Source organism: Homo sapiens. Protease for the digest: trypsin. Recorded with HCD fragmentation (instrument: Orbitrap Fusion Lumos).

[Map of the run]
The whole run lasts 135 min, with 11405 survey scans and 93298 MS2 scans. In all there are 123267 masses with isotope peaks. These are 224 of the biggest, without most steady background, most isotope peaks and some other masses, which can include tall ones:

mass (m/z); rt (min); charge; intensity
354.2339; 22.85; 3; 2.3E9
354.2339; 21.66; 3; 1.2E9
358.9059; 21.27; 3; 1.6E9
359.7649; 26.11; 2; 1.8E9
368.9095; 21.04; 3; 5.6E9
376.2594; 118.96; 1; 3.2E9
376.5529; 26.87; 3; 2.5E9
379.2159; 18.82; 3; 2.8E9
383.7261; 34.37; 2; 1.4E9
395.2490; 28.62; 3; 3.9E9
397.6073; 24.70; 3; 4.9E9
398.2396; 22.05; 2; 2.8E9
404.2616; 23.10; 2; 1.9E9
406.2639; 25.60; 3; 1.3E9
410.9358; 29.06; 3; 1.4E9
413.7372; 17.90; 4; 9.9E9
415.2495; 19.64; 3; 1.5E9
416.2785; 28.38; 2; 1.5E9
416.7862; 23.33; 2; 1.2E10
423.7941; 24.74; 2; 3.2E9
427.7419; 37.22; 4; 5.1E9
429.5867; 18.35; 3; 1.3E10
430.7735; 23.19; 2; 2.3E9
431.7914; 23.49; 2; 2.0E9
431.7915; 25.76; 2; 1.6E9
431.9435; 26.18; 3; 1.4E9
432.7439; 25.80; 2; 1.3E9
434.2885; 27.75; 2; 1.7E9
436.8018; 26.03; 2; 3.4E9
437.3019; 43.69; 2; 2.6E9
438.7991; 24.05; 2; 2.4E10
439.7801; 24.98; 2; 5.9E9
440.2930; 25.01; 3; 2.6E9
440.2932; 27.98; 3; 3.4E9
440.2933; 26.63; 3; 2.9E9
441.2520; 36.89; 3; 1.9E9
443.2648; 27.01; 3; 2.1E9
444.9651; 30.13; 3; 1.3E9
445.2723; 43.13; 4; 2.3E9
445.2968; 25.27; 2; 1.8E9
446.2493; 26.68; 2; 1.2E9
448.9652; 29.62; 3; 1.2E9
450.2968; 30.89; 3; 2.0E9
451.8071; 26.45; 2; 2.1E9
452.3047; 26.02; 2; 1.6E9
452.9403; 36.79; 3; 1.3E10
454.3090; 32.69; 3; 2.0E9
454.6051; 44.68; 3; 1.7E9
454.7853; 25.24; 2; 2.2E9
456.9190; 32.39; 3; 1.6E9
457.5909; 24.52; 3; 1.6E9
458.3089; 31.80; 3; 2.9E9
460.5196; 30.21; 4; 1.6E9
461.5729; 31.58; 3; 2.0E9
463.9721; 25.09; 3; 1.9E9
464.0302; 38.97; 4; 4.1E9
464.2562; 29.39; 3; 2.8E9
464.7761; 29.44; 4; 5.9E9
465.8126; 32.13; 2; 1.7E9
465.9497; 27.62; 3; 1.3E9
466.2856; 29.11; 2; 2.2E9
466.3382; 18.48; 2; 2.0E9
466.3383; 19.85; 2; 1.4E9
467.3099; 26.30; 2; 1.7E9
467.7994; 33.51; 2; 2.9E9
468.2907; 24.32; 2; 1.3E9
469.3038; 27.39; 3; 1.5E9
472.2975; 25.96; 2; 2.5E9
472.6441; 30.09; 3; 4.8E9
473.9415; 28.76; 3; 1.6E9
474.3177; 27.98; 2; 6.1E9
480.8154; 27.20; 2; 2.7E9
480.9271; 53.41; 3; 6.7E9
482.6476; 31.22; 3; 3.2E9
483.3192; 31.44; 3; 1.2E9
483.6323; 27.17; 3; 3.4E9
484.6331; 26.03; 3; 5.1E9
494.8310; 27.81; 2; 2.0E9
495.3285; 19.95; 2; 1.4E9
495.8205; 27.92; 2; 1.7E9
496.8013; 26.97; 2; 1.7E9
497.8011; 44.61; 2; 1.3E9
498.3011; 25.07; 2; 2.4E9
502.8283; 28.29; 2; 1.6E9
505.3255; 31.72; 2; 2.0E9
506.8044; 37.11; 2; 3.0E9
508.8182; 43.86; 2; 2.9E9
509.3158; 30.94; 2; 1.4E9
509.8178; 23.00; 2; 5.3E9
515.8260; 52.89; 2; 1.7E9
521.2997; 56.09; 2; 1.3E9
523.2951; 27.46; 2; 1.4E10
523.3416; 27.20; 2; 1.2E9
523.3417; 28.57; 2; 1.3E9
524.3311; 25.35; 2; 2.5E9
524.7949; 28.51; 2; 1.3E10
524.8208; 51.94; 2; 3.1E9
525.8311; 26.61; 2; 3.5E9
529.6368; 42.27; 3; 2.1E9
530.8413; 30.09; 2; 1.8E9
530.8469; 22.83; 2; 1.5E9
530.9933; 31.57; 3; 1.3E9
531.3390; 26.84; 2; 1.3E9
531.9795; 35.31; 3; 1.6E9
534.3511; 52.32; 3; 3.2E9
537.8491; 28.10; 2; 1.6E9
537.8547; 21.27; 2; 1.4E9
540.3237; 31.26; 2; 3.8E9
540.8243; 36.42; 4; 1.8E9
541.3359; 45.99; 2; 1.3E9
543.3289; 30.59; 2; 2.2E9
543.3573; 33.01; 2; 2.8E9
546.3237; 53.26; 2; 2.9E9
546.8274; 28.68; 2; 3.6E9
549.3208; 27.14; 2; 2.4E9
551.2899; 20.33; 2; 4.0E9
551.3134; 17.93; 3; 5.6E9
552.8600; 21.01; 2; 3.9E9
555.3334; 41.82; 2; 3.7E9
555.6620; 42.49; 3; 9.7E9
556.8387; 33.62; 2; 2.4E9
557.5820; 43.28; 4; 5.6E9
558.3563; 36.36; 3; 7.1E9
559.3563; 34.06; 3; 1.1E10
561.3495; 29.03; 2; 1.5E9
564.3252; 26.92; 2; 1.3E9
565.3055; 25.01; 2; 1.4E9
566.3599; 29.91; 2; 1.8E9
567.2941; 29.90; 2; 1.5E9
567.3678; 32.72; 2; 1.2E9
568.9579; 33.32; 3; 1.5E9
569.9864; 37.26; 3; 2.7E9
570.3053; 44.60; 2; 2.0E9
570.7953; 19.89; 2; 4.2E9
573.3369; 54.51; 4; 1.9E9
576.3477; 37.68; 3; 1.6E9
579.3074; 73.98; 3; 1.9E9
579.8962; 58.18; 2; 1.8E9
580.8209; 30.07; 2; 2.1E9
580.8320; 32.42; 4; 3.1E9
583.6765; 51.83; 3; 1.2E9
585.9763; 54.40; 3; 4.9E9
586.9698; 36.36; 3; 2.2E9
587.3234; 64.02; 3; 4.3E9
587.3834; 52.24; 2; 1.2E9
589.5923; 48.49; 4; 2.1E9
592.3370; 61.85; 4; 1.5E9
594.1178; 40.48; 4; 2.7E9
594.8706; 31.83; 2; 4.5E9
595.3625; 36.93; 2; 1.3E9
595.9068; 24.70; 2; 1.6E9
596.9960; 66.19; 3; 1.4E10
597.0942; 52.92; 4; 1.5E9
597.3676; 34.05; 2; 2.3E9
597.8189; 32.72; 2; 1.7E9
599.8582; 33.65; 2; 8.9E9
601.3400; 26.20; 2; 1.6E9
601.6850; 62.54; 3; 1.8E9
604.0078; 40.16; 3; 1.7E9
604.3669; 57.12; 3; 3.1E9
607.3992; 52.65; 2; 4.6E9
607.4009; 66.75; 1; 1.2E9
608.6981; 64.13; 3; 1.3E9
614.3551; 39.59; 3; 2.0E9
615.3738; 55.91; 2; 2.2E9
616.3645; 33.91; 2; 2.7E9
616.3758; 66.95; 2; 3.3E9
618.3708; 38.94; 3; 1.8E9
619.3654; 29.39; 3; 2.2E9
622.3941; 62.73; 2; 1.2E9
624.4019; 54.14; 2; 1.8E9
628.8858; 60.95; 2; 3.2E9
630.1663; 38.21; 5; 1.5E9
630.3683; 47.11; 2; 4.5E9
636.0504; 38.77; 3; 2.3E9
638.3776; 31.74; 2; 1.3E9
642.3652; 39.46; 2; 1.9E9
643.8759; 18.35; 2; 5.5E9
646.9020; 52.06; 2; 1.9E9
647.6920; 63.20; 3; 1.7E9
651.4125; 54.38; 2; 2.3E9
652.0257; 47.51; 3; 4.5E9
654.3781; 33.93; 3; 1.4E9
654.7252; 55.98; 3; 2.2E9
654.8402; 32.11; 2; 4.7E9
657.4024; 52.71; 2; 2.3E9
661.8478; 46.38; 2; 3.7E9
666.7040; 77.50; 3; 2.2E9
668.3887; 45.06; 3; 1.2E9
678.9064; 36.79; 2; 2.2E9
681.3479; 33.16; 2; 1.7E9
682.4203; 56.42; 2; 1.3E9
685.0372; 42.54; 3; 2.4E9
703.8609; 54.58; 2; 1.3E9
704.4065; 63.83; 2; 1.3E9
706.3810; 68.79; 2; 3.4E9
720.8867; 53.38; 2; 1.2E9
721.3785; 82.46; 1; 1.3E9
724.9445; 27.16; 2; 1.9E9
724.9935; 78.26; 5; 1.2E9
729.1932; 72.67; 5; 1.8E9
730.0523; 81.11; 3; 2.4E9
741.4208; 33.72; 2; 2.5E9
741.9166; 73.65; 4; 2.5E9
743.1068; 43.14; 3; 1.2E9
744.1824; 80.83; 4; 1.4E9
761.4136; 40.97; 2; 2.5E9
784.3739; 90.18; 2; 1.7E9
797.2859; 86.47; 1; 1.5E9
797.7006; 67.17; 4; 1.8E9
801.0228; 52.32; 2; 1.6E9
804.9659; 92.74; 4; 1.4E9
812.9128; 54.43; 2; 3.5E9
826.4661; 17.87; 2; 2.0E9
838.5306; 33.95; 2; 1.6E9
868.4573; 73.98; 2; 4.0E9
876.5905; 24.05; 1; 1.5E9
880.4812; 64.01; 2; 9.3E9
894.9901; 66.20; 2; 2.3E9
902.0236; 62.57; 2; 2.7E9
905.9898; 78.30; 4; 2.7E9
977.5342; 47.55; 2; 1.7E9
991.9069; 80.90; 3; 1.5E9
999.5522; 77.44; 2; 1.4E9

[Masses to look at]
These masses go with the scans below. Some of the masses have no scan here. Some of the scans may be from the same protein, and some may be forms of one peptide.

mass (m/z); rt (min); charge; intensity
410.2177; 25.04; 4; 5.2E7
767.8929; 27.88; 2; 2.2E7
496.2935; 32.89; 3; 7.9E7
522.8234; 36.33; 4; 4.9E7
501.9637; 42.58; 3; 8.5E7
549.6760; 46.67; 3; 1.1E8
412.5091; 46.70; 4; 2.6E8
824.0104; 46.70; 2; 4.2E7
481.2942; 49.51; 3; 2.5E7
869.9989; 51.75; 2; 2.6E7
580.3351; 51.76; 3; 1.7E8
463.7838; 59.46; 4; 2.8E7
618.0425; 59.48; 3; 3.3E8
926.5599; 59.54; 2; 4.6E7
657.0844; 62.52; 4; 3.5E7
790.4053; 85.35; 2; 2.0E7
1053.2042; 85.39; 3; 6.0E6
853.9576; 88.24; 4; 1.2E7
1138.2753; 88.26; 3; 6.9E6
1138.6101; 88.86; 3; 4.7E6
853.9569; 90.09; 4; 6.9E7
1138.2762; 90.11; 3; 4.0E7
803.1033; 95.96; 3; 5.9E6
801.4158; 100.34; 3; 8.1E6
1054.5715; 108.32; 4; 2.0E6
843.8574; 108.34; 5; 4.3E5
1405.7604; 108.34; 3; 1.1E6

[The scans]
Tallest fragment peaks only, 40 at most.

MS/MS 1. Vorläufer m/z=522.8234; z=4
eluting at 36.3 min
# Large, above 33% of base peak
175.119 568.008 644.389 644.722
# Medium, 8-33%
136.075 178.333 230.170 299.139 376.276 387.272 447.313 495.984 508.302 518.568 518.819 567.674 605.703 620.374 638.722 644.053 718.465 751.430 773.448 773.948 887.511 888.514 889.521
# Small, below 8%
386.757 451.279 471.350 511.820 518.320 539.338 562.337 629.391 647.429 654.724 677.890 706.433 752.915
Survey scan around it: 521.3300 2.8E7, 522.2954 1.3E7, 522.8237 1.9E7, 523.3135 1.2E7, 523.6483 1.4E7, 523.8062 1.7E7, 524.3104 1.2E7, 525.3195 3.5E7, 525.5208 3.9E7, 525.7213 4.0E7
What each peak is:
175.119,y(1)+
387.272,y(3)+
751.430,y(11)++
386.757,b(3)++
451.279,b(4)++
508.302,b(5)++
495.984,b(7)+++
568.008,b(9)+++
605.703,b(10)+++
638.722,b(11)+++
518.320,parent-H2O++++
518.568,parent-NH3++++
230.170,tag ion
518.819,parent-NH3++++ iso1
Plausible peptides:
1. [+229.1629]-K[+229.1629]GQENLK[+229.1629]TDLVR (prob. 99%)

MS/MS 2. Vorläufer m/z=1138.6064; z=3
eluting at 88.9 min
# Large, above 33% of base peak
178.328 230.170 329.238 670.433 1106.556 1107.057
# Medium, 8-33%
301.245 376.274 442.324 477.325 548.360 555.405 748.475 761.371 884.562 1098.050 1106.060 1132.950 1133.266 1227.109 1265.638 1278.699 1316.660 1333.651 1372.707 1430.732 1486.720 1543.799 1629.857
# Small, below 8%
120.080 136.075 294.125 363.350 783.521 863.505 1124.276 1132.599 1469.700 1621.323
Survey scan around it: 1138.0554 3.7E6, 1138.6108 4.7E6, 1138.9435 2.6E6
What each peak is:
376.274,y(1)+
477.325,y(2)+
548.360,y(3)+
748.475,y(5)+
863.505,y(6)+
1278.699,y(10)+
1265.638,y(20)++
1372.707,y(22)++
1486.720,y(24)++
329.238,b(1)+
442.324,b(2)+
555.405,b(3)+
670.433,b(4)+
783.521,b(5)+
884.562,b(6)+
1333.651,b(21)++
301.245,a(1)+
1132.599,parent-H2O+++
1132.950,parent-NH3+++
120.080,immonium F
136.075,immonium Y
230.170,tag ion
Plausible peptides:
1. [+229.1629]-VILDLTPNYRGEN[+0.9840]SWFSTQVDTVATK[+229.1629] (prob. 45%)
2. [+229.1629]-VILDLTPN[+0.9840]YRGENSWFSTQVDTVATK[+229.1629] (prob. 25%)
3. [+229.1629]-VILDLTPNYRGENSWFSTQVDTVATK[+229.1629] picked at isotope +1 (prob. 10%)
4. another sequence or form (prob. 20%)

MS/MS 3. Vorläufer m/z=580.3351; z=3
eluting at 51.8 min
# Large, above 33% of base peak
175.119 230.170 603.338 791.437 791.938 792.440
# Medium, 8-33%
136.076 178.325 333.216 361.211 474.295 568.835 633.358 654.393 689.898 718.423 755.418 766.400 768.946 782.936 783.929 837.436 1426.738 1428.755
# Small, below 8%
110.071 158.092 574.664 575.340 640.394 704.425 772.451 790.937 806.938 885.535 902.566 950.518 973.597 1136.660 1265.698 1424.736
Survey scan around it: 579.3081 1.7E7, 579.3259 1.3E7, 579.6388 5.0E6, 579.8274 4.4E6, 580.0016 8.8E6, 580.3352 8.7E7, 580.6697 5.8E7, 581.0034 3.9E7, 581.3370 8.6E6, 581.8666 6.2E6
What each peak is:
175.119,y(1)+
902.566,y(5)+
973.597,y(6)+
1136.660,y(7)+
568.835,y(7)++
1265.698,y(8)+
633.358,y(8)++
689.898,y(9)++
361.211,b(1)+
474.295,b(2)+
603.338,b(3)+
766.400,b(4)+
837.436,b(5)+
950.518,b(6)+
654.393,b(7)++
718.423,b(8)++
782.936,b(9)++
158.092,y(1)-NH3+
772.451,y(4)-NH3+
885.535,y(5)-NH3+
333.216,a(1)+
575.340,a(3)+
574.664,parent-NH3+++
136.076,immonium Y
230.170,tag ion
Plausible peptides:
1. [+229.1629]-MLEYALK[+229.1629]QER (prob. 99%)

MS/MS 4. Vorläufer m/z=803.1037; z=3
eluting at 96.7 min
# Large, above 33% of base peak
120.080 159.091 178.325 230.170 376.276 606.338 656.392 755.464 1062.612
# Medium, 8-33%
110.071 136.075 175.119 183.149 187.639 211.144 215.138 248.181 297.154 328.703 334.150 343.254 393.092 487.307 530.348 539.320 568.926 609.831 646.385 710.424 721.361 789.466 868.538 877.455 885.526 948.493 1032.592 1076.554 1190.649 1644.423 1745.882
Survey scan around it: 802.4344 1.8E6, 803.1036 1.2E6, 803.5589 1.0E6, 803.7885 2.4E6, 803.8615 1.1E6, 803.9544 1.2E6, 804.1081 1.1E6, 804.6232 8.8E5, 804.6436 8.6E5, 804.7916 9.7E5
What each peak is:
175.119,y(1)+
606.338,y(5)+
721.361,y(6)+
877.455,y(8)+
948.493,y(9)+
1076.554,y(10)+
885.526,b(6)+
1032.592,b(7)+
609.831,b(8)++
120.080,immonium F
159.091,immonium W
230.170,tag ion
Plausible peptides:
1. VK[+229.1629]DALEFWLQAGVDGFQVR (prob. 99%)

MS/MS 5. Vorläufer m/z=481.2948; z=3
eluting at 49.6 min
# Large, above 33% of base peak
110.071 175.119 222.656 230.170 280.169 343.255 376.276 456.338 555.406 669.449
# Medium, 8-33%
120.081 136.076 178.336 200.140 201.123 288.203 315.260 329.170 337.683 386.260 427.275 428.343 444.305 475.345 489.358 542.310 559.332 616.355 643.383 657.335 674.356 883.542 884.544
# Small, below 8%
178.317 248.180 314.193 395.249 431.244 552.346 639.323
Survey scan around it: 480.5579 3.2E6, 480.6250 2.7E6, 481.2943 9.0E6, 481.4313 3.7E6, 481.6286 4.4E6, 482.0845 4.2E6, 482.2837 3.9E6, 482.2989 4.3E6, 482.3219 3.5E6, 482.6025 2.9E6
What each peak is:
175.119,y(1)+
444.305,y(3)+
222.656,y(3)++
559.332,y(4)+
280.169,y(4)++
674.356,y(5)+
337.683,y(5)++
343.255,b(1)+
456.338,b(2)+
555.406,b(3)+
669.449,b(4)+
883.542,b(6)+
314.193,y(2)-NH3+
427.275,y(3)-NH3+
542.310,y(4)-NH3+
657.335,y(5)-NH3+
329.170,y(5)-NH3++
315.260,a(1)+
428.343,a(2)+
230.170,tag ion
884.544,b(6)+ iso1
Plausible peptides:
1. [+229.1629]-LIVNVN[+0.9840]DLRR (prob. 99%)

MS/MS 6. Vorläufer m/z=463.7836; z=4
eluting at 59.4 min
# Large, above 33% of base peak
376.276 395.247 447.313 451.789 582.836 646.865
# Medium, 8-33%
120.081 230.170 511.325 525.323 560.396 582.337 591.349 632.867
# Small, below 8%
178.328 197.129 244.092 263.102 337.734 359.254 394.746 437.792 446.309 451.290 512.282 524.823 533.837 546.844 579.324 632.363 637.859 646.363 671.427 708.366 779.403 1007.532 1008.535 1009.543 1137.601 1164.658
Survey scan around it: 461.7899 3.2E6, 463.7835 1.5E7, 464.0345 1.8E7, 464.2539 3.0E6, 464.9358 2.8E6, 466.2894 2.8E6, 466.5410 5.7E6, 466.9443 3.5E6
What each peak is:
376.276,y(1)+
447.313,y(2)+
560.396,y(3)+
337.734,b(2)++
395.247,b(3)++
451.789,b(4)++
525.323,b(5)++
1164.658,b(6)+
582.836,b(6)++
646.865,b(7)++
671.427,y(4)-NH3+
637.859,b(7)-H2O++
244.092,internal DQ
263.102,internal FD
120.081,immonium F
230.170,tag ion
Plausible peptides:
1. [+229.1629]-SK[+229.1629]DIFDQLAK[+229.1629] (prob. 99%)

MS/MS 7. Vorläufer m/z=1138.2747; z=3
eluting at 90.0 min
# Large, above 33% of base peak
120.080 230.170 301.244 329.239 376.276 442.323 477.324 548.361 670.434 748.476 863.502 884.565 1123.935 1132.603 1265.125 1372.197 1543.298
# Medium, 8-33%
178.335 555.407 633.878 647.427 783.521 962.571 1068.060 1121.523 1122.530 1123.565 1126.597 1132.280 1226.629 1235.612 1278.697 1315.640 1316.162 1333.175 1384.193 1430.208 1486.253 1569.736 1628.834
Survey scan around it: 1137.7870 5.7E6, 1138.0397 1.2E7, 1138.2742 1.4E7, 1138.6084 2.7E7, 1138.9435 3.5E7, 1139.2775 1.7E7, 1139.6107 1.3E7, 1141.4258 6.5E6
What each peak is:
376.276,y(1)+
477.324,y(2)+
548.361,y(3)+
647.427,y(4)+
748.476,y(5)+
863.502,y(6)+
962.571,y(7)+
1265.125,y(20)++
1372.197,y(22)++
1486.253,y(24)++
329.239,b(1)+
442.323,b(2)+
555.407,b(3)+
670.434,b(4)+
783.521,b(5)+
884.565,b(6)+
1068.060,b(16)++
1333.175,b(21)++
301.244,a(1)+
1132.280,parent-H2O+++
1132.603,parent-NH3+++
120.080,immonium F
230.170,tag ion
Plausible peptides:
1. [+229.1629]-VILDLTPNYRGENSWFSTQVDTVATK[+229.1629] (prob. 99%)

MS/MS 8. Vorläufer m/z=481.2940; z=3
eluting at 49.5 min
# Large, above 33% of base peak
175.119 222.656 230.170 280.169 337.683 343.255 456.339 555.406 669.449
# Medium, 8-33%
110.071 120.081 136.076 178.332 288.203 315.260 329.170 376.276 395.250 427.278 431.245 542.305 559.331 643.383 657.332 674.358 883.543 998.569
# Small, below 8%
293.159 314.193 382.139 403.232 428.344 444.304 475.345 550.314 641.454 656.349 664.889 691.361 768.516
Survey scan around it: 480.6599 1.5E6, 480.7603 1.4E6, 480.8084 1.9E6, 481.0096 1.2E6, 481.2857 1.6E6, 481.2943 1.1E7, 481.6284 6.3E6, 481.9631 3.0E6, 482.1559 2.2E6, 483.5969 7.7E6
Same precursor as scan 5 and at about the same time. Recurring here: scan 5's b(6)+, y(1)+, y(3)+, y(3)++, y(4)+, y(4)++, y(5)+ and y(5)++.
What each peak is:
175.119,y(1)+
444.304,y(3)+
222.656,y(3)++
559.331,y(4)+
280.169,y(4)++
674.358,y(5)+
337.683,y(5)++
550.314,y(9)++
343.255,b(1)+
456.339,b(2)+
555.406,b(3)+
669.449,b(4)+
768.516,b(5)+
883.543,b(6)+
998.569,b(7)+
314.193,y(2)-NH3+
427.278,y(3)-NH3+
542.305,y(4)-NH3+
656.349,y(5)-H2O+
657.332,y(5)-NH3+
329.170,y(5)-NH3++
315.260,a(1)+
428.344,a(2)+
641.454,a(4)+
230.170,tag ion
Plausible peptides:
1. [+229.1629]-LIVNVN[+0.9840]DLRR (prob. 99%)

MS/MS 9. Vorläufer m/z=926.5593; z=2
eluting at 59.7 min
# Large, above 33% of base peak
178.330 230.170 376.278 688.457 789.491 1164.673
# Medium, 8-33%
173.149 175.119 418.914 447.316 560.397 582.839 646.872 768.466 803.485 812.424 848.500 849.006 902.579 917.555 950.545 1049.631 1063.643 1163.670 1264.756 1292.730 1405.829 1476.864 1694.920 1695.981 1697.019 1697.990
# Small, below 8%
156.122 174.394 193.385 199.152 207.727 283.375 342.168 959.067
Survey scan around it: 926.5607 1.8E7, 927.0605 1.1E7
The same neutral mass as scan 6, in a different charge state and at about the same time. Shared peaks include that scan's b(6)+, b(6)++, b(7)++, y(1)+, y(2)+ and y(3)+.
What each peak is:
376.278,y(1)+
447.316,y(2)+
560.397,y(3)+
688.457,y(4)+
803.485,y(5)+
950.545,y(6)+
1063.643,y(7)+
768.466,y(9)++
789.491,b(3)+
902.579,b(4)+
1049.631,b(5)+
1164.673,b(6)+
582.839,b(6)++
1292.730,b(7)+
646.872,b(7)++
1405.829,b(8)+
1476.864,b(9)+
917.555,parent-H2O++
230.170,tag ion
Plausible peptides:
1. [+229.1629]-SK[+229.1629]DIFDQLAK[+229.1629] (prob. 99%)

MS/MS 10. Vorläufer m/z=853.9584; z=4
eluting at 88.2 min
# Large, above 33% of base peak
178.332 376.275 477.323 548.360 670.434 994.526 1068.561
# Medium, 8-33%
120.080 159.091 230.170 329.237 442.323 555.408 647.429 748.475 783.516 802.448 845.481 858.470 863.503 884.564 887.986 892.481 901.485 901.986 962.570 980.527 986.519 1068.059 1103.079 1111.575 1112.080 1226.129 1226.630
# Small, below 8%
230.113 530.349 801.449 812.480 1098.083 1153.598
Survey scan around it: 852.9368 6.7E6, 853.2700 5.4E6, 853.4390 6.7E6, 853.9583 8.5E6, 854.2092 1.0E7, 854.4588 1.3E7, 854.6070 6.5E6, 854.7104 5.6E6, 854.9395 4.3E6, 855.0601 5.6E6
The same neutral mass as scan 7, at another charge, but 2 min earlier. Recurring here: that scan's b(16)++, y(1)+, y(2)+, y(3)+, y(4)+, y(5)+, y(6)+ and y(7)+.
What each peak is:
376.275,y(1)+
477.323,y(2)+
548.360,y(3)+
647.429,y(4)+
748.475,y(5)+
863.503,y(6)+
962.570,y(7)+
329.237,b(1)+
442.323,b(2)+
555.408,b(3)+
670.434,b(4)+
783.516,b(5)+
884.564,b(6)+
901.485,b(14)++
994.526,b(15)++
1068.059,b(16)++
1111.575,b(17)++
1226.129,b(19)++
530.349,y(3)-H2O+
892.481,b(14)-H2O++
230.113,internal TQ
120.080,immonium F
159.091,immonium W
230.170,tag ion
901.986,b(14)++ iso1
1068.561,b(16)++ iso1
1112.080,b(17)++ iso1
1226.630,b(19)++ iso1
Plausible peptides:
1. [+229.1629]-VILDLTPNYRGENSWFSTQVDTVATK[+229.1629] (prob. 99%)

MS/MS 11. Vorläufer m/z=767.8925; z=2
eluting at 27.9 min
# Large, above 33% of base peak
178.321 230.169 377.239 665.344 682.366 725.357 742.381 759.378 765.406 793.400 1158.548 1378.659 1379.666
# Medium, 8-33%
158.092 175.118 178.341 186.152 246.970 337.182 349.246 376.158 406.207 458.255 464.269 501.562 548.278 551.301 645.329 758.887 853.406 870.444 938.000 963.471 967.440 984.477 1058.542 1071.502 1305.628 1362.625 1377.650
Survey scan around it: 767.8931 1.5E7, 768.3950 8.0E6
What each peak is:
175.118,y(1)+
406.207,y(4)+
548.278,y(6)+
645.329,y(7)+
742.381,y(8)+
870.444,y(9)+
984.477,y(10)+
1071.502,y(11)+
1158.548,y(12)+
377.239,b(1)+
464.269,b(2)+
551.301,b(3)+
665.344,b(4)+
793.400,b(5)+
1058.542,b(8)+
158.092,y(1)-NH3+
725.357,y(8)-NH3+
853.406,y(9)-NH3+
349.246,a(1)+
765.406,a(5)+
758.887,parent-H2O++
759.378,parent-NH3++
230.169,tag ion
Plausible peptides:
1. [+229.1629]-FSSNQPPAAGSSR (prob. 99%)

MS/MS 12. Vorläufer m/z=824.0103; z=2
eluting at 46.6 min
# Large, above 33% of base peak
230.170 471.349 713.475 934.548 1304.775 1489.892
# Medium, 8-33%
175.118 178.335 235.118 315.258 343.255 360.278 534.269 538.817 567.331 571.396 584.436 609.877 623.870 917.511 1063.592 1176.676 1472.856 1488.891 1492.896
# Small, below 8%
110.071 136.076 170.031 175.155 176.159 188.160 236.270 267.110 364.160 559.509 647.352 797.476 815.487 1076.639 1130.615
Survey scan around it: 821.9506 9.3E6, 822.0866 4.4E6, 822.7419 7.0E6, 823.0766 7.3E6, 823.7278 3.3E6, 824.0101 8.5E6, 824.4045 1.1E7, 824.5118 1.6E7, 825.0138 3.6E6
What each peak is:
175.118,y(1)+
571.396,y(5)+
934.548,y(8)+
1063.592,y(9)+
1176.676,y(10)+
471.349,b(2)+
584.436,b(3)+
713.475,b(4)+
1076.639,b(7)+
538.817,b(7)++
567.331,b(8)++
623.870,b(9)++
917.511,y(8)-NH3+
815.487,parent-NH3++
235.118,internal PH
267.110,internal HE
364.160,internal EPH
534.269,internal PHEGL
647.352,internal PHEGLL
110.071,immonium H
230.170,tag ion
Plausible peptides:
1. LK[+229.1629]LEPHEGLLLR (prob. 99%)

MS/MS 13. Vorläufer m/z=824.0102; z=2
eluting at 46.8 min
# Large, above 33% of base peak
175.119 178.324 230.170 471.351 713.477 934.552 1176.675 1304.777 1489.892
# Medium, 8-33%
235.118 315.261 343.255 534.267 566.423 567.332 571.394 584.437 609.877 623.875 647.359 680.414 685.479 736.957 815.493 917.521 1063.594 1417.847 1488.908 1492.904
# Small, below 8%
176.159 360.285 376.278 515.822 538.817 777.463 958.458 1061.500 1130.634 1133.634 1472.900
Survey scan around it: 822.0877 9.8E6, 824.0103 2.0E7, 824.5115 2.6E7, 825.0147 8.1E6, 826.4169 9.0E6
The same precursor as scan 12 and at about the same time. Shared peaks include scan 12's b(7)++, b(8)++, b(9)++, y(1)+, y(5)+, y(8)+, y(9)+ and y(10)+.
What each peak is:
175.119,y(1)+
571.394,y(5)+
934.552,y(8)+
1063.594,y(9)+
1176.675,y(10)+
471.351,b(2)+
584.437,b(3)+
713.477,b(4)+
538.817,b(7)++
1133.634,b(8)+
567.332,b(8)++
623.875,b(9)++
680.414,b(10)++
1472.900,b(11)+
736.957,b(11)++
917.521,y(8)-NH3+
566.423,b(3)-H2O+
685.479,a(4)+
815.493,parent-NH3++
235.118,internal PH
534.267,internal PHEGL
230.170,tag ion
Plausible peptides:
1. LK[+229.1629]LEPHEGLLLR (prob. 99%)

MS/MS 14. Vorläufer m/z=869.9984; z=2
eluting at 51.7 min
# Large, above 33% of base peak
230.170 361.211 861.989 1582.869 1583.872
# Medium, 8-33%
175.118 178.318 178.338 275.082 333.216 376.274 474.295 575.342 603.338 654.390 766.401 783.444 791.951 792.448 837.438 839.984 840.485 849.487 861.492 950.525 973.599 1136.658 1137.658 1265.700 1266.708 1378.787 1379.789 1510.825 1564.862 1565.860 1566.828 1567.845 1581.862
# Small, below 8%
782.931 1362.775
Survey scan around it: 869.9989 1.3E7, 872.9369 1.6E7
The same neutral mass as scan 3, in a different charge state and at about the same time. The peaks in common include that scan's b(4)+, b(5)+, b(6)+, b(7)++, y(1)+, y(6)+, y(7)+ and y(8)+.
What each peak is:
175.118,y(1)+
973.599,y(6)+
1136.658,y(7)+
1265.700,y(8)+
1378.787,y(9)+
361.211,b(1)+
474.295,b(2)+
603.338,b(3)+
766.401,b(4)+
837.438,b(5)+
950.525,b(6)+
654.390,b(7)++
1564.862,b(9)+
333.216,a(1)+
575.342,a(3)+
861.492,parent-NH3++
230.170,tag ion
1137.658,y(7)+ iso1
1266.708,y(8)+ iso1
1379.789,y(9)+ iso1
1565.860,b(9)+ iso1
Plausible peptides:
1. [+229.1629]-MLEYALK[+229.1629]QER (prob. 99%)

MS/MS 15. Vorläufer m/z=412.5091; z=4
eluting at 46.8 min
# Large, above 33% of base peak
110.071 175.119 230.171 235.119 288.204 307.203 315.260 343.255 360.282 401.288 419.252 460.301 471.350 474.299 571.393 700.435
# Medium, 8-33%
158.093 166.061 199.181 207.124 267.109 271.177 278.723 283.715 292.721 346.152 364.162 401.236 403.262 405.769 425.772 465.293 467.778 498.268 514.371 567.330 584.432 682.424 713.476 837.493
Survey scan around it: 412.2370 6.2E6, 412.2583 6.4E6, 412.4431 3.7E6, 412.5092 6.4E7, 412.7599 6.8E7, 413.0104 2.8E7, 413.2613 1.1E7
Same neutral mass as scan 12, at another charge and at about the same time. Shared peaks include that scan's b(2)+, b(3)+, b(4)+, b(8)++, y(1)+ and y(5)+.
What each peak is:
175.119,y(1)+
288.204,y(2)+
401.288,y(3)+
514.371,y(4)+
571.393,y(5)+
700.435,y(6)+
837.493,y(7)+
419.252,y(7)++
467.778,y(8)++
471.350,b(2)+
584.432,b(3)+
292.721,b(3)++
713.476,b(4)+
405.769,b(5)++
474.299,b(6)++
567.330,b(8)++
158.093,y(1)-NH3+
271.177,y(2)-NH3+
682.424,y(6)-H2O+
283.715,b(3)-H2O++
465.293,b(6)-H2O++
207.124,internal PH-CO
235.119,internal PH
267.109,internal HE
346.152,internal EPH-H2O
364.162,internal EPH
110.071,immonium H
230.171,tag ion
Plausible peptides:
1. LK[+229.1629]LEPHEGLLLR (prob. 99%)

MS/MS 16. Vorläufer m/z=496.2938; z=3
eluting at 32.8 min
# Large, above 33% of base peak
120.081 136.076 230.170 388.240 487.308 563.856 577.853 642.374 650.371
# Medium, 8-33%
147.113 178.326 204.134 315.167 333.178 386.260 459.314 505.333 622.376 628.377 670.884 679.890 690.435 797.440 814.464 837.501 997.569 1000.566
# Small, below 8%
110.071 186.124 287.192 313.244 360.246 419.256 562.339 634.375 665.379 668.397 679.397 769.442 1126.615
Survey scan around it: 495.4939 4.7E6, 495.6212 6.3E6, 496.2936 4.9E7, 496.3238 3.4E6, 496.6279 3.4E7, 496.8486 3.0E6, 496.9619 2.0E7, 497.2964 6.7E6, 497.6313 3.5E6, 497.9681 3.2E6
What each peak is:
690.435,y(4)+
837.501,y(5)+
419.256,y(5)++
1000.566,y(6)+
287.192,b(1)+
388.240,b(2)+
487.308,b(3)+
650.371,b(4)+
797.440,b(5)+
360.246,a(2)+
459.314,a(3)+
622.376,a(4)+
769.442,a(5)+
315.167,internal K[+72.0211]GG
120.081,immonium F
136.076,immonium Y
230.170,tag ion
Plausible peptides:
1. [+229.1629]-GTVYFK[+72.0211]GGK[+229.1629] (prob. 40%)
2. another sequence or form (prob. 60%)

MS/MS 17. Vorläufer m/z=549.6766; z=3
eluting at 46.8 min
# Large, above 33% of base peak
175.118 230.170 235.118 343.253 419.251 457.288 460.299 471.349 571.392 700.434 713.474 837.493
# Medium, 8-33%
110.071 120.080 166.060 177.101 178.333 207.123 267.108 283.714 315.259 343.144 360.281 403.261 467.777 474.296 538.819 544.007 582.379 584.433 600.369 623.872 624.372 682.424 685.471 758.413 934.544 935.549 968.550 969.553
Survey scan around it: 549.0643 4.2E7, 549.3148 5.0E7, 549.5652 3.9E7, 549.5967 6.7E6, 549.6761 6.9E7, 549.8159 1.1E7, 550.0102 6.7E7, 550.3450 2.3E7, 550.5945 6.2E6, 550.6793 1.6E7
Same neutral mass as scan 15, in a different charge state and at about the same time. Recurring here: that scan's b(4)+, b(6)++, y(1)+, y(5)+, y(6)+, y(7)+, y(7)++ and y(8)++.
What each peak is:
175.118,y(1)+
571.392,y(5)+
700.434,y(6)+
837.493,y(7)+
419.251,y(7)++
934.544,y(8)+
467.777,y(8)++
471.349,b(2)+
584.433,b(3)+
713.474,b(4)+
474.296,b(6)++
538.819,b(7)++
623.872,b(9)++
682.424,y(6)-H2O+
283.714,b(3)-H2O++
544.007,parent-NH3+++
207.123,internal PH-CO
235.118,internal PH
267.108,internal HE
110.071,immonium H
230.170,tag ion
935.549,y(8)+ iso1
Plausible peptides:
1. LK[+229.1629]LEPHEGLLLR (prob. 99%)

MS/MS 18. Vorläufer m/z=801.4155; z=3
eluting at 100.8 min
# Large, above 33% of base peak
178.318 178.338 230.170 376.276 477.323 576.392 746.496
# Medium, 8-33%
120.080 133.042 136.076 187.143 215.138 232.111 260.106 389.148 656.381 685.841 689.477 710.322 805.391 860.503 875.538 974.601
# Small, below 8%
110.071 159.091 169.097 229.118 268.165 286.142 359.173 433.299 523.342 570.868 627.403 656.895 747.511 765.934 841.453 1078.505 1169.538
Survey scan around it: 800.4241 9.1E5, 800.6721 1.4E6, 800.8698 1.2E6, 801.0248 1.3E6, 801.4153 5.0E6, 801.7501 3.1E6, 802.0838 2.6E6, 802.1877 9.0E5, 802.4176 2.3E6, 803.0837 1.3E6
What each peak is:
376.276,y(1)+
477.323,y(2)+
576.392,y(3)+
689.477,y(4)+
746.496,y(5)+
875.538,y(6)+
974.601,y(7)+
215.138,b(2)+
710.322,b(6)+
1169.538,b(10)+
805.391,b(7)-H2O+
187.143,a(2)+
229.118,internal VE
232.111,internal C[+57.0215]V-CO
260.106,internal C[+57.0215]V
359.173,internal C[+57.0215]VV
389.148,internal C[+57.0215]VE
120.080,immonium F
133.042,immonium C(cam)
230.170,tag ion
Plausible peptides:
1. TLTSC[+57.0215]FLSC[+57.0215]VVC[+57.0215]VEGIVTK[+229.1629] (prob. 99%)

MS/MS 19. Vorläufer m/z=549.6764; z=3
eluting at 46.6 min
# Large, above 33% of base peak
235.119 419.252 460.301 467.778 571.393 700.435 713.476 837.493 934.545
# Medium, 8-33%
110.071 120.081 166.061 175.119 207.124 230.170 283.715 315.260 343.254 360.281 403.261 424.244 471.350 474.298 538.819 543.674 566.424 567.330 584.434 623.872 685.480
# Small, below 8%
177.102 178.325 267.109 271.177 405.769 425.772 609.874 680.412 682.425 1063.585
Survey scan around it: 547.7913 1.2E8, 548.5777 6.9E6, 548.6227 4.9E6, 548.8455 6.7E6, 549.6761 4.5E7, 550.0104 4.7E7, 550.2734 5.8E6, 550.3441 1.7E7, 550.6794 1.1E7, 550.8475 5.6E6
The same neutral mass as scan 15, in a different charge state and at about the same time. Shared peaks include that scan's b(6)++, b(8)++, y(1)+, y(5)+, y(6)+, y(7)+, y(7)++ and y(8)++.
What each peak is:
175.119,y(1)+
571.393,y(5)+
700.435,y(6)+
837.493,y(7)+
419.252,y(7)++
934.545,y(8)+
467.778,y(8)++
1063.585,y(9)+
471.350,b(2)+
584.434,b(3)+
713.476,b(4)+
405.769,b(5)++
474.298,b(6)++
538.819,b(7)++
567.330,b(8)++
623.872,b(9)++
680.412,b(10)++
271.177,y(2)-NH3+
682.425,y(6)-H2O+
566.424,b(3)-H2O+
283.715,b(3)-H2O++
685.480,a(4)+
543.674,parent-H2O+++
207.124,internal PH-CO
235.119,internal PH
267.109,internal HE
110.071,immonium H
230.170,tag ion
Plausible peptides:
1. LK[+229.1629]LEPHEGLLLR (prob. 99%)

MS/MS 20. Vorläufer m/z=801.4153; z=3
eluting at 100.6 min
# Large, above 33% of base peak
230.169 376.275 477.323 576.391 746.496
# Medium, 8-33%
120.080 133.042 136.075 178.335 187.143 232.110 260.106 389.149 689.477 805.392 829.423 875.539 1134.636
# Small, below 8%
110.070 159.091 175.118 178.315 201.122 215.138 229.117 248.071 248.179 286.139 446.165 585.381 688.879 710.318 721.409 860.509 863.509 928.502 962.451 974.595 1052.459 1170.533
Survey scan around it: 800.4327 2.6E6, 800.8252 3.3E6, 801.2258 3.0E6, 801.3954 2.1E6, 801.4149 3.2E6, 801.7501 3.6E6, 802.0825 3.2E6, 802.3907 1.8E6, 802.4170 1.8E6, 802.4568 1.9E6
The same precursor as scan 18 and at about the same time. Shared peaks include that scan's b(2)+, b(6)+, y(1)+, y(2)+, y(3)+, y(4)+, y(5)+ and y(6)+.
What each peak is:
376.275,y(1)+
477.323,y(2)+
576.391,y(3)+
689.477,y(4)+
746.496,y(5)+
875.539,y(6)+
1134.636,y(8)+
215.138,b(2)+
710.318,b(6)+
805.392,b(7)-H2O+
1052.459,b(9)-H2O+
187.143,a(2)+
201.122,internal LS
229.117,internal VE
232.110,internal C[+57.0215]V-CO
248.071,internal SC[+57.0215]
260.106,internal C[+57.0215]V
286.139,internal VEG
389.149,internal C[+57.0215]VE
120.080,immonium F
133.042,immonium C(cam)
230.169,tag ion
Plausible peptides:
1. TLTSC[+57.0215]FLSC[+57.0215]VVC[+57.0215]VEGIVTK[+229.1629] (prob. 99%)

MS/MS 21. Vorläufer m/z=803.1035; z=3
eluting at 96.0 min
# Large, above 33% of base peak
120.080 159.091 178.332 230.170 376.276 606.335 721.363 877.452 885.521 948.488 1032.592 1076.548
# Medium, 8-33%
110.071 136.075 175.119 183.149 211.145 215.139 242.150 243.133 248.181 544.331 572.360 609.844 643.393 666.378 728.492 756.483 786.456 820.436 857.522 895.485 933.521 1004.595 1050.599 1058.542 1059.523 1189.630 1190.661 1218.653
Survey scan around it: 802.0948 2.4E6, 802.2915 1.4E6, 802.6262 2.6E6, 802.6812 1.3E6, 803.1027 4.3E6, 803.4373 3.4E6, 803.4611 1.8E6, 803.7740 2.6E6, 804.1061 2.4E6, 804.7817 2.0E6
The same precursor as scan 4. The peaks in common include scan 4's b(7)+, b(8)++, y(1)+, y(5)+, y(6)+, y(8)+, y(9)+ and y(10)+.
What each peak is:
175.119,y(1)+
606.335,y(5)+
721.363,y(6)+
820.436,y(7)+
877.452,y(8)+
948.488,y(9)+
1076.548,y(10)+
1189.630,y(11)+
572.360,b(3)+
643.393,b(4)+
756.483,b(5)+
885.521,b(6)+
1032.592,b(7)+
609.844,b(8)++
666.378,b(9)++
1058.542,y(10)-H2O+
1059.523,y(10)-NH3+
1004.595,a(7)+
215.139,internal LE-CO
242.150,internal LQ
243.133,internal LE
544.331,internal K[+229.1629]DA
120.080,immonium F
159.091,immonium W
230.170,tag ion
Plausible peptides:
1. VK[+229.1629]DALEFWLQAGVDGFQVR (prob. 99%)

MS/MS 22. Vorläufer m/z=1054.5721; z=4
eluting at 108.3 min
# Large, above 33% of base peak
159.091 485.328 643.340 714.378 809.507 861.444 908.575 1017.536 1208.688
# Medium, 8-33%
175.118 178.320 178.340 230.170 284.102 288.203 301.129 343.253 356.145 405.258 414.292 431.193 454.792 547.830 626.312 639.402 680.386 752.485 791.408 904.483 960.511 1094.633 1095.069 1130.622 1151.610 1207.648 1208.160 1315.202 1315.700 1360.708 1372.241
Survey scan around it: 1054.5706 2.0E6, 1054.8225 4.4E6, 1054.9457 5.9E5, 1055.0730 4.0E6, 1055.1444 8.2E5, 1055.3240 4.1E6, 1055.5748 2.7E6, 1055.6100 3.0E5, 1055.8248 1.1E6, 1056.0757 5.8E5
What each peak is:
175.118,y(1)+
288.203,y(2)+
643.340,y(5)+
714.378,y(6)+
861.444,y(7)+
960.511,y(8)+
1017.536,y(9)+
1130.622,y(10)+
1360.708,y(12)+
343.253,b(1)+
414.292,b(2)+
485.328,b(3)+
639.402,b(5)+
752.485,b(6)+
809.507,b(7)+
908.575,b(8)+
1208.688,b(10)+
1207.648,b(21)++
1315.202,b(24)++
626.312,y(5)-NH3+
301.129,internal WN
356.145,internal PEE
431.193,internal PAFD
159.091,immonium W
230.170,tag ion
1208.160,b(21)++ iso1
1315.700,b(24)++ iso1
Plausible peptides:
1. [+229.1629]-IAAPGIGVWNPAFDVTPHDLITGGIITELGVFAPEELR (prob. 99%)

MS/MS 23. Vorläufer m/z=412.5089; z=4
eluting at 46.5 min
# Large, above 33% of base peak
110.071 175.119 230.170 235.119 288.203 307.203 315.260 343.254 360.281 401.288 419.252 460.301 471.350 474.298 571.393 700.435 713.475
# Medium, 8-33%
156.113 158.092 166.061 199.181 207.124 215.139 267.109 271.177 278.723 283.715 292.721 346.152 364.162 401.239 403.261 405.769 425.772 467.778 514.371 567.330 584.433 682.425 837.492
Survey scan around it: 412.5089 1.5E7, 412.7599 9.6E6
The same neutral mass as scan 12, at another charge and at about the same time. The peaks in common include scan 12's b(2)+, b(3)+, b(4)+, b(8)++, y(1)+ and y(5)+.
What each peak is:
175.119,y(1)+
288.203,y(2)+
401.288,y(3)+
514.371,y(4)+
571.393,y(5)+
700.435,y(6)+
837.492,y(7)+
419.252,y(7)++
467.778,y(8)++
471.350,b(2)+
584.433,b(3)+
292.721,b(3)++
713.475,b(4)+
405.769,b(5)++
474.298,b(6)++
567.330,b(8)++
158.092,y(1)-NH3+
271.177,y(2)-NH3+
682.425,y(6)-H2O+
283.715,b(3)-H2O++
207.124,internal PH-CO
235.119,internal PH
267.109,internal HE
346.152,internal EPH-H2O
364.162,internal EPH
110.071,immonium H
230.170,tag ion
Plausible peptides:
1. LK[+229.1629]LEPHEGLLLR (prob. 99%)

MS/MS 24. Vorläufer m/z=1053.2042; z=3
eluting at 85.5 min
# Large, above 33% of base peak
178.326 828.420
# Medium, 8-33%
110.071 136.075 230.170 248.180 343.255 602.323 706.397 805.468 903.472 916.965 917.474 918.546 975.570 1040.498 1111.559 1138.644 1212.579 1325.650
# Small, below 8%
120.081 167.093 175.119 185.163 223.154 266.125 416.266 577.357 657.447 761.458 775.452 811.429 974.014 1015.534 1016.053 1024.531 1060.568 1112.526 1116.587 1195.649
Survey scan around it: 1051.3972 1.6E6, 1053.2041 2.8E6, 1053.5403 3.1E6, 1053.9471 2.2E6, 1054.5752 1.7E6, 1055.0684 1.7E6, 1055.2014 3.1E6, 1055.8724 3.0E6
What each peak is:
175.119,y(1)+
416.266,y(4)+
602.323,y(6)+
828.420,y(8)+
1040.498,y(10)+
1111.559,y(11)+
1212.579,y(12)+
1325.650,y(13)+
343.255,b(1)+
577.357,b(3)+
706.397,b(4)+
805.468,b(5)+
918.546,b(6)+
975.570,b(7)+
1138.644,b(8)+
1195.649,b(9)+
916.965,b(16)++
266.125,internal AGH
110.071,immonium H
136.075,immonium Y
230.170,tag ion
917.474,b(16)++ iso1
Plausible peptides:
1. [+229.1629]-IYAEVLGYGLSGDAGHITAPDPEGEGALR (prob. 99%)

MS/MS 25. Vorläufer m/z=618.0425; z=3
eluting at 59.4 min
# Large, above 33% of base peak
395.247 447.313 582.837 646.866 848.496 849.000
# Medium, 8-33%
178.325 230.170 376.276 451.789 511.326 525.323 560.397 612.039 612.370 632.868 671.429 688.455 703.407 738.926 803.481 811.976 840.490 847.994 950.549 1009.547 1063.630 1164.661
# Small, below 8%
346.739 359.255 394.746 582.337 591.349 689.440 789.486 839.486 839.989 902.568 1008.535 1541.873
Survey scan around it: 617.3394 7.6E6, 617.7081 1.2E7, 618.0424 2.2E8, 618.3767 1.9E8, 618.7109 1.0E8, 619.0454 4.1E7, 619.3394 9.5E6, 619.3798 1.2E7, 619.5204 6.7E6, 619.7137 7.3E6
Same neutral mass as scan 6, in a different charge state and at about the same time. Shared peaks include scan 6's b(4)++, b(5)++, b(6)+, b(6)++, b(7)++, y(1)+, y(2)+ and y(3)+.
What each peak is:
376.276,y(1)+
447.313,y(2)+
560.397,y(3)+
688.455,y(4)+
803.481,y(5)+
950.549,y(6)+
1063.630,y(7)+
789.486,b(3)+
395.247,b(3)++
902.568,b(4)+
451.789,b(4)++
525.323,b(5)++
1164.661,b(6)+
582.837,b(6)++
646.866,b(7)++
703.407,b(8)++
738.926,b(9)++
671.429,y(4)-NH3+
612.039,parent-H2O+++
612.370,parent-NH3+++
230.170,tag ion
Plausible peptides:
1. [+229.1629]-SK[+229.1629]DIFDQLAK[+229.1629] (prob. 99%)

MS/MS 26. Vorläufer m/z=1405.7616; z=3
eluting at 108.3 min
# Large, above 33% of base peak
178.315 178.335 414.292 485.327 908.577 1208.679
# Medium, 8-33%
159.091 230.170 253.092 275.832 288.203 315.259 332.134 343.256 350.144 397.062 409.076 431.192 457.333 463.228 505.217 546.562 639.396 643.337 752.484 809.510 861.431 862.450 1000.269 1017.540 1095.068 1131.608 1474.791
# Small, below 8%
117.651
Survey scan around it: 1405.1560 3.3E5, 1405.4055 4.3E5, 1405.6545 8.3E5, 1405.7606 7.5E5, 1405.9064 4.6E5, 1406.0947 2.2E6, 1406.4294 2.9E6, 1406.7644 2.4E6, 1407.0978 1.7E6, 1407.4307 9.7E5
Same neutral mass as scan 22, at another charge and at about the same time. The peaks in common include that scan's b(6)+, b(7)+, b(8)+, b(10)+, y(2)+, y(5)+, y(7)+ and y(9)+.
What each peak is:
288.203,y(2)+
643.337,y(5)+
861.431,y(7)+
1017.540,y(9)+
343.256,b(1)+
414.292,b(2)+
485.327,b(3)+
639.396,b(5)+
752.484,b(6)+
809.510,b(7)+
908.577,b(8)+
1208.679,b(10)+
1131.608,y(21)-H2O++
315.259,a(1)+
457.333,a(3)+
253.092,internal HD
350.144,internal PHD
431.192,internal PAFD
463.228,internal PHDL
159.091,immonium W
230.170,tag ion
Plausible peptides:
1. [+229.1629]-IAAPGIGVWNPAFDVTPHDLITGGIITELGVFAPEELR (prob. 90%)

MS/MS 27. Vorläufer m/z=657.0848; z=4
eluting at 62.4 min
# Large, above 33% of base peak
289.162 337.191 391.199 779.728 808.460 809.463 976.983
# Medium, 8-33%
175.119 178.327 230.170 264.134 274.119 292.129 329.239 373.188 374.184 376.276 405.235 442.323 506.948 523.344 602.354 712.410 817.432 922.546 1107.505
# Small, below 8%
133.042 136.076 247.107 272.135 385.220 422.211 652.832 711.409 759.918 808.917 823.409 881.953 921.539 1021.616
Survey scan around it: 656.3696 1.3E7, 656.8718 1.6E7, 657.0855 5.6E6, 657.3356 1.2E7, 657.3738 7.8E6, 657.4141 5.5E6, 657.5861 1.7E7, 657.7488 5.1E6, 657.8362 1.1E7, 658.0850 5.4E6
What each peak is:
175.119,y(1)+
289.162,y(2)+
337.191,y(5)++
759.918,y(10)++
506.948,y(10)+++
817.432,y(11)++
881.953,y(12)++
329.239,b(1)+
442.323,b(2)+
602.354,b(3)+
1107.505,b(7)+
976.983,b(12)++
779.728,b(15)+++
272.135,y(2)-NH3+
808.917,y(11)-NH3++
652.832,parent-NH3++++
385.220,internal DLR
133.042,immonium C(cam)
230.170,tag ion
Plausible peptides:
1. [+229.1629]-VIC[+57.0215]C[+57.0215]TEDMLEK[+229.1629]DLRDNR (prob. 99%)

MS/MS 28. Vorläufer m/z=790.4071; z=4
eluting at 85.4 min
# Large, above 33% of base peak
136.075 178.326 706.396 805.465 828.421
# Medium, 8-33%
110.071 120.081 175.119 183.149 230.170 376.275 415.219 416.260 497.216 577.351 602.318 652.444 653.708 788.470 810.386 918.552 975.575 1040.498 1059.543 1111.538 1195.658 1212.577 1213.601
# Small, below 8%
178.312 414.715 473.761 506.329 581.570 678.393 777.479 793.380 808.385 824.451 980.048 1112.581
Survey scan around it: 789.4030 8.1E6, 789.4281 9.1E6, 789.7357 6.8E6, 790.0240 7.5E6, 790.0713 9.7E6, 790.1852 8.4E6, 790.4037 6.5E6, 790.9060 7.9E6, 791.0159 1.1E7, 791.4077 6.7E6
What each peak is:
175.119,y(1)+
416.260,y(4)+
602.318,y(6)+
828.421,y(8)+
414.715,y(8)++
1040.498,y(10)+
1111.538,y(11)+
1212.577,y(12)+
577.351,b(3)+
706.396,b(4)+
805.465,b(5)+
918.552,b(6)+
975.575,b(7)+
1195.658,b(9)+
1059.543,b(19)++
110.071,immonium H
136.075,immonium Y
230.170,tag ion
415.219,y(8)++ iso1
Plausible peptides:
1. [+229.1629]-IYAEVLGYGLSGDAGHITAPDPEGEGALR picked at isotope +1 (prob. 90%)

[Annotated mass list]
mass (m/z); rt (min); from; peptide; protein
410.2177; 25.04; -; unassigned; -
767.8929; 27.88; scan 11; [+229.1629]-FSSNQPPAAGSSR; INF2
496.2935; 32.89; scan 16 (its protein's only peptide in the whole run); [+229.1629]-GTVYFK[+72.0211]GGK[+229.1629] (only a guess); FKBP5, if the peptide is right (rests on one peptide)
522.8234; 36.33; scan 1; [+229.1629]-K[+229.1629]GQENLK[+229.1629]TDLVR; STRN4
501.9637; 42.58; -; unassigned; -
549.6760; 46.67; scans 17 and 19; LK[+229.1629]LEPHEGLLLR; SLC3A2
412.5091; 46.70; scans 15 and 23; LK[+229.1629]LEPHEGLLLR; SLC3A2
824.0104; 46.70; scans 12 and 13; LK[+229.1629]LEPHEGLLLR; SLC3A2
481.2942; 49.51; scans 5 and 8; [+229.1629]-LIVNVN[+0.9840]DLRR; MCM3
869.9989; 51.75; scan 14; [+229.1629]-MLEYALK[+229.1629]QER; STRN4 (or a close relative)
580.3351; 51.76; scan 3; [+229.1629]-MLEYALK[+229.1629]QER; STRN4 (or a close relative)
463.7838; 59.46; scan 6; [+229.1629]-SK[+229.1629]DIFDQLAK[+229.1629]; MCM3
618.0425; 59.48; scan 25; [+229.1629]-SK[+229.1629]DIFDQLAK[+229.1629]; MCM3
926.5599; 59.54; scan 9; [+229.1629]-SK[+229.1629]DIFDQLAK[+229.1629]; MCM3
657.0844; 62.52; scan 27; [+229.1629]-VIC[+57.0215]C[+57.0215]TEDMLEK[+229.1629]DLRDNR; MRI1
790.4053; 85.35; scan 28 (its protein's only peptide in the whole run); [+229.1629]-IYAEVLGYGLSGDAGHITAPDPEGEGALR picked at isotope +1; OXSM (rests on one peptide)
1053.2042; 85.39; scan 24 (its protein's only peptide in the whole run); [+229.1629]-IYAEVLGYGLSGDAGHITAPDPEGEGALR; OXSM (rests on one peptide)
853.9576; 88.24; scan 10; [+229.1629]-VILDLTPNYRGENSWFSTQVDTVATK[+229.1629]; SLC3A2
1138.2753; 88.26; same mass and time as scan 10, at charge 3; [+229.1629]-VILDLTPNYRGENSWFSTQVDTVATK[+229.1629]; SLC3A2
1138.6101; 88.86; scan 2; [+229.1629]-VILDLTPNYRGEN[+0.9840]SWFSTQVDTVATK[+229.1629] (only a guess); SLC3A2, if the peptide is right
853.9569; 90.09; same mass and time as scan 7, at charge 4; [+229.1629]-VILDLTPNYRGENSWFSTQVDTVATK[+229.1629]; SLC3A2
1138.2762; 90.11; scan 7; [+229.1629]-VILDLTPNYRGENSWFSTQVDTVATK[+229.1629]; SLC3A2
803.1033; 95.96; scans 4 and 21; VK[+229.1629]DALEFWLQAGVDGFQVR; SLC3A2
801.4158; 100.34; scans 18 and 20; TLTSC[+57.0215]FLSC[+57.0215]VVC[+57.0215]VEGIVTK[+229.1629]; MCM3
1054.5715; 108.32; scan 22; [+229.1629]-IAAPGIGVWNPAFDVTPHDLITGGIITELGVFAPEELR; MRI1
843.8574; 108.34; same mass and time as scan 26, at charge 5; [+229.1629]-IAAPGIGVWNPAFDVTPHDLITGGIITELGVFAPEELR; MRI1
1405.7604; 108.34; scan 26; [+229.1629]-IAAPGIGVWNPAFDVTPHDLITGGIITELGVFAPEELR; MRI1

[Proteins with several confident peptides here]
- Scans 1, 3 and 14: 2 peptides of Striatin-4 (STRN4, Q9NRL3). These scans cover residues 105-116 and 120-129 of its 753 residues. 1 of the peptides could also come from a close relative.
- Scans 4, 7, 10, 12, 13, 15, 17, 19, 21 and 23: 3 peptides of Amino acid transporter heavy chain SLC3A2 (SLC3A2, P08195). These scans cover residues 304-348 and 614-625 of its 630 residues. Scan 2 may belong here too.
- Scans 5, 6, 8, 9, 18, 20 and 25: 3 peptides of DNA replication licensing factor MCM3 (MCM3, P25205). These scans cover residues 47-56, 115-133 and 292-301 of its 808 residues.
- Scans 22, 26 and 27: 2 peptides of Methylthioribose-1-phosphate isomerase (MRI1, Q9BV20). These scans cover residues 125-141 and 313-350 of its 369 residues.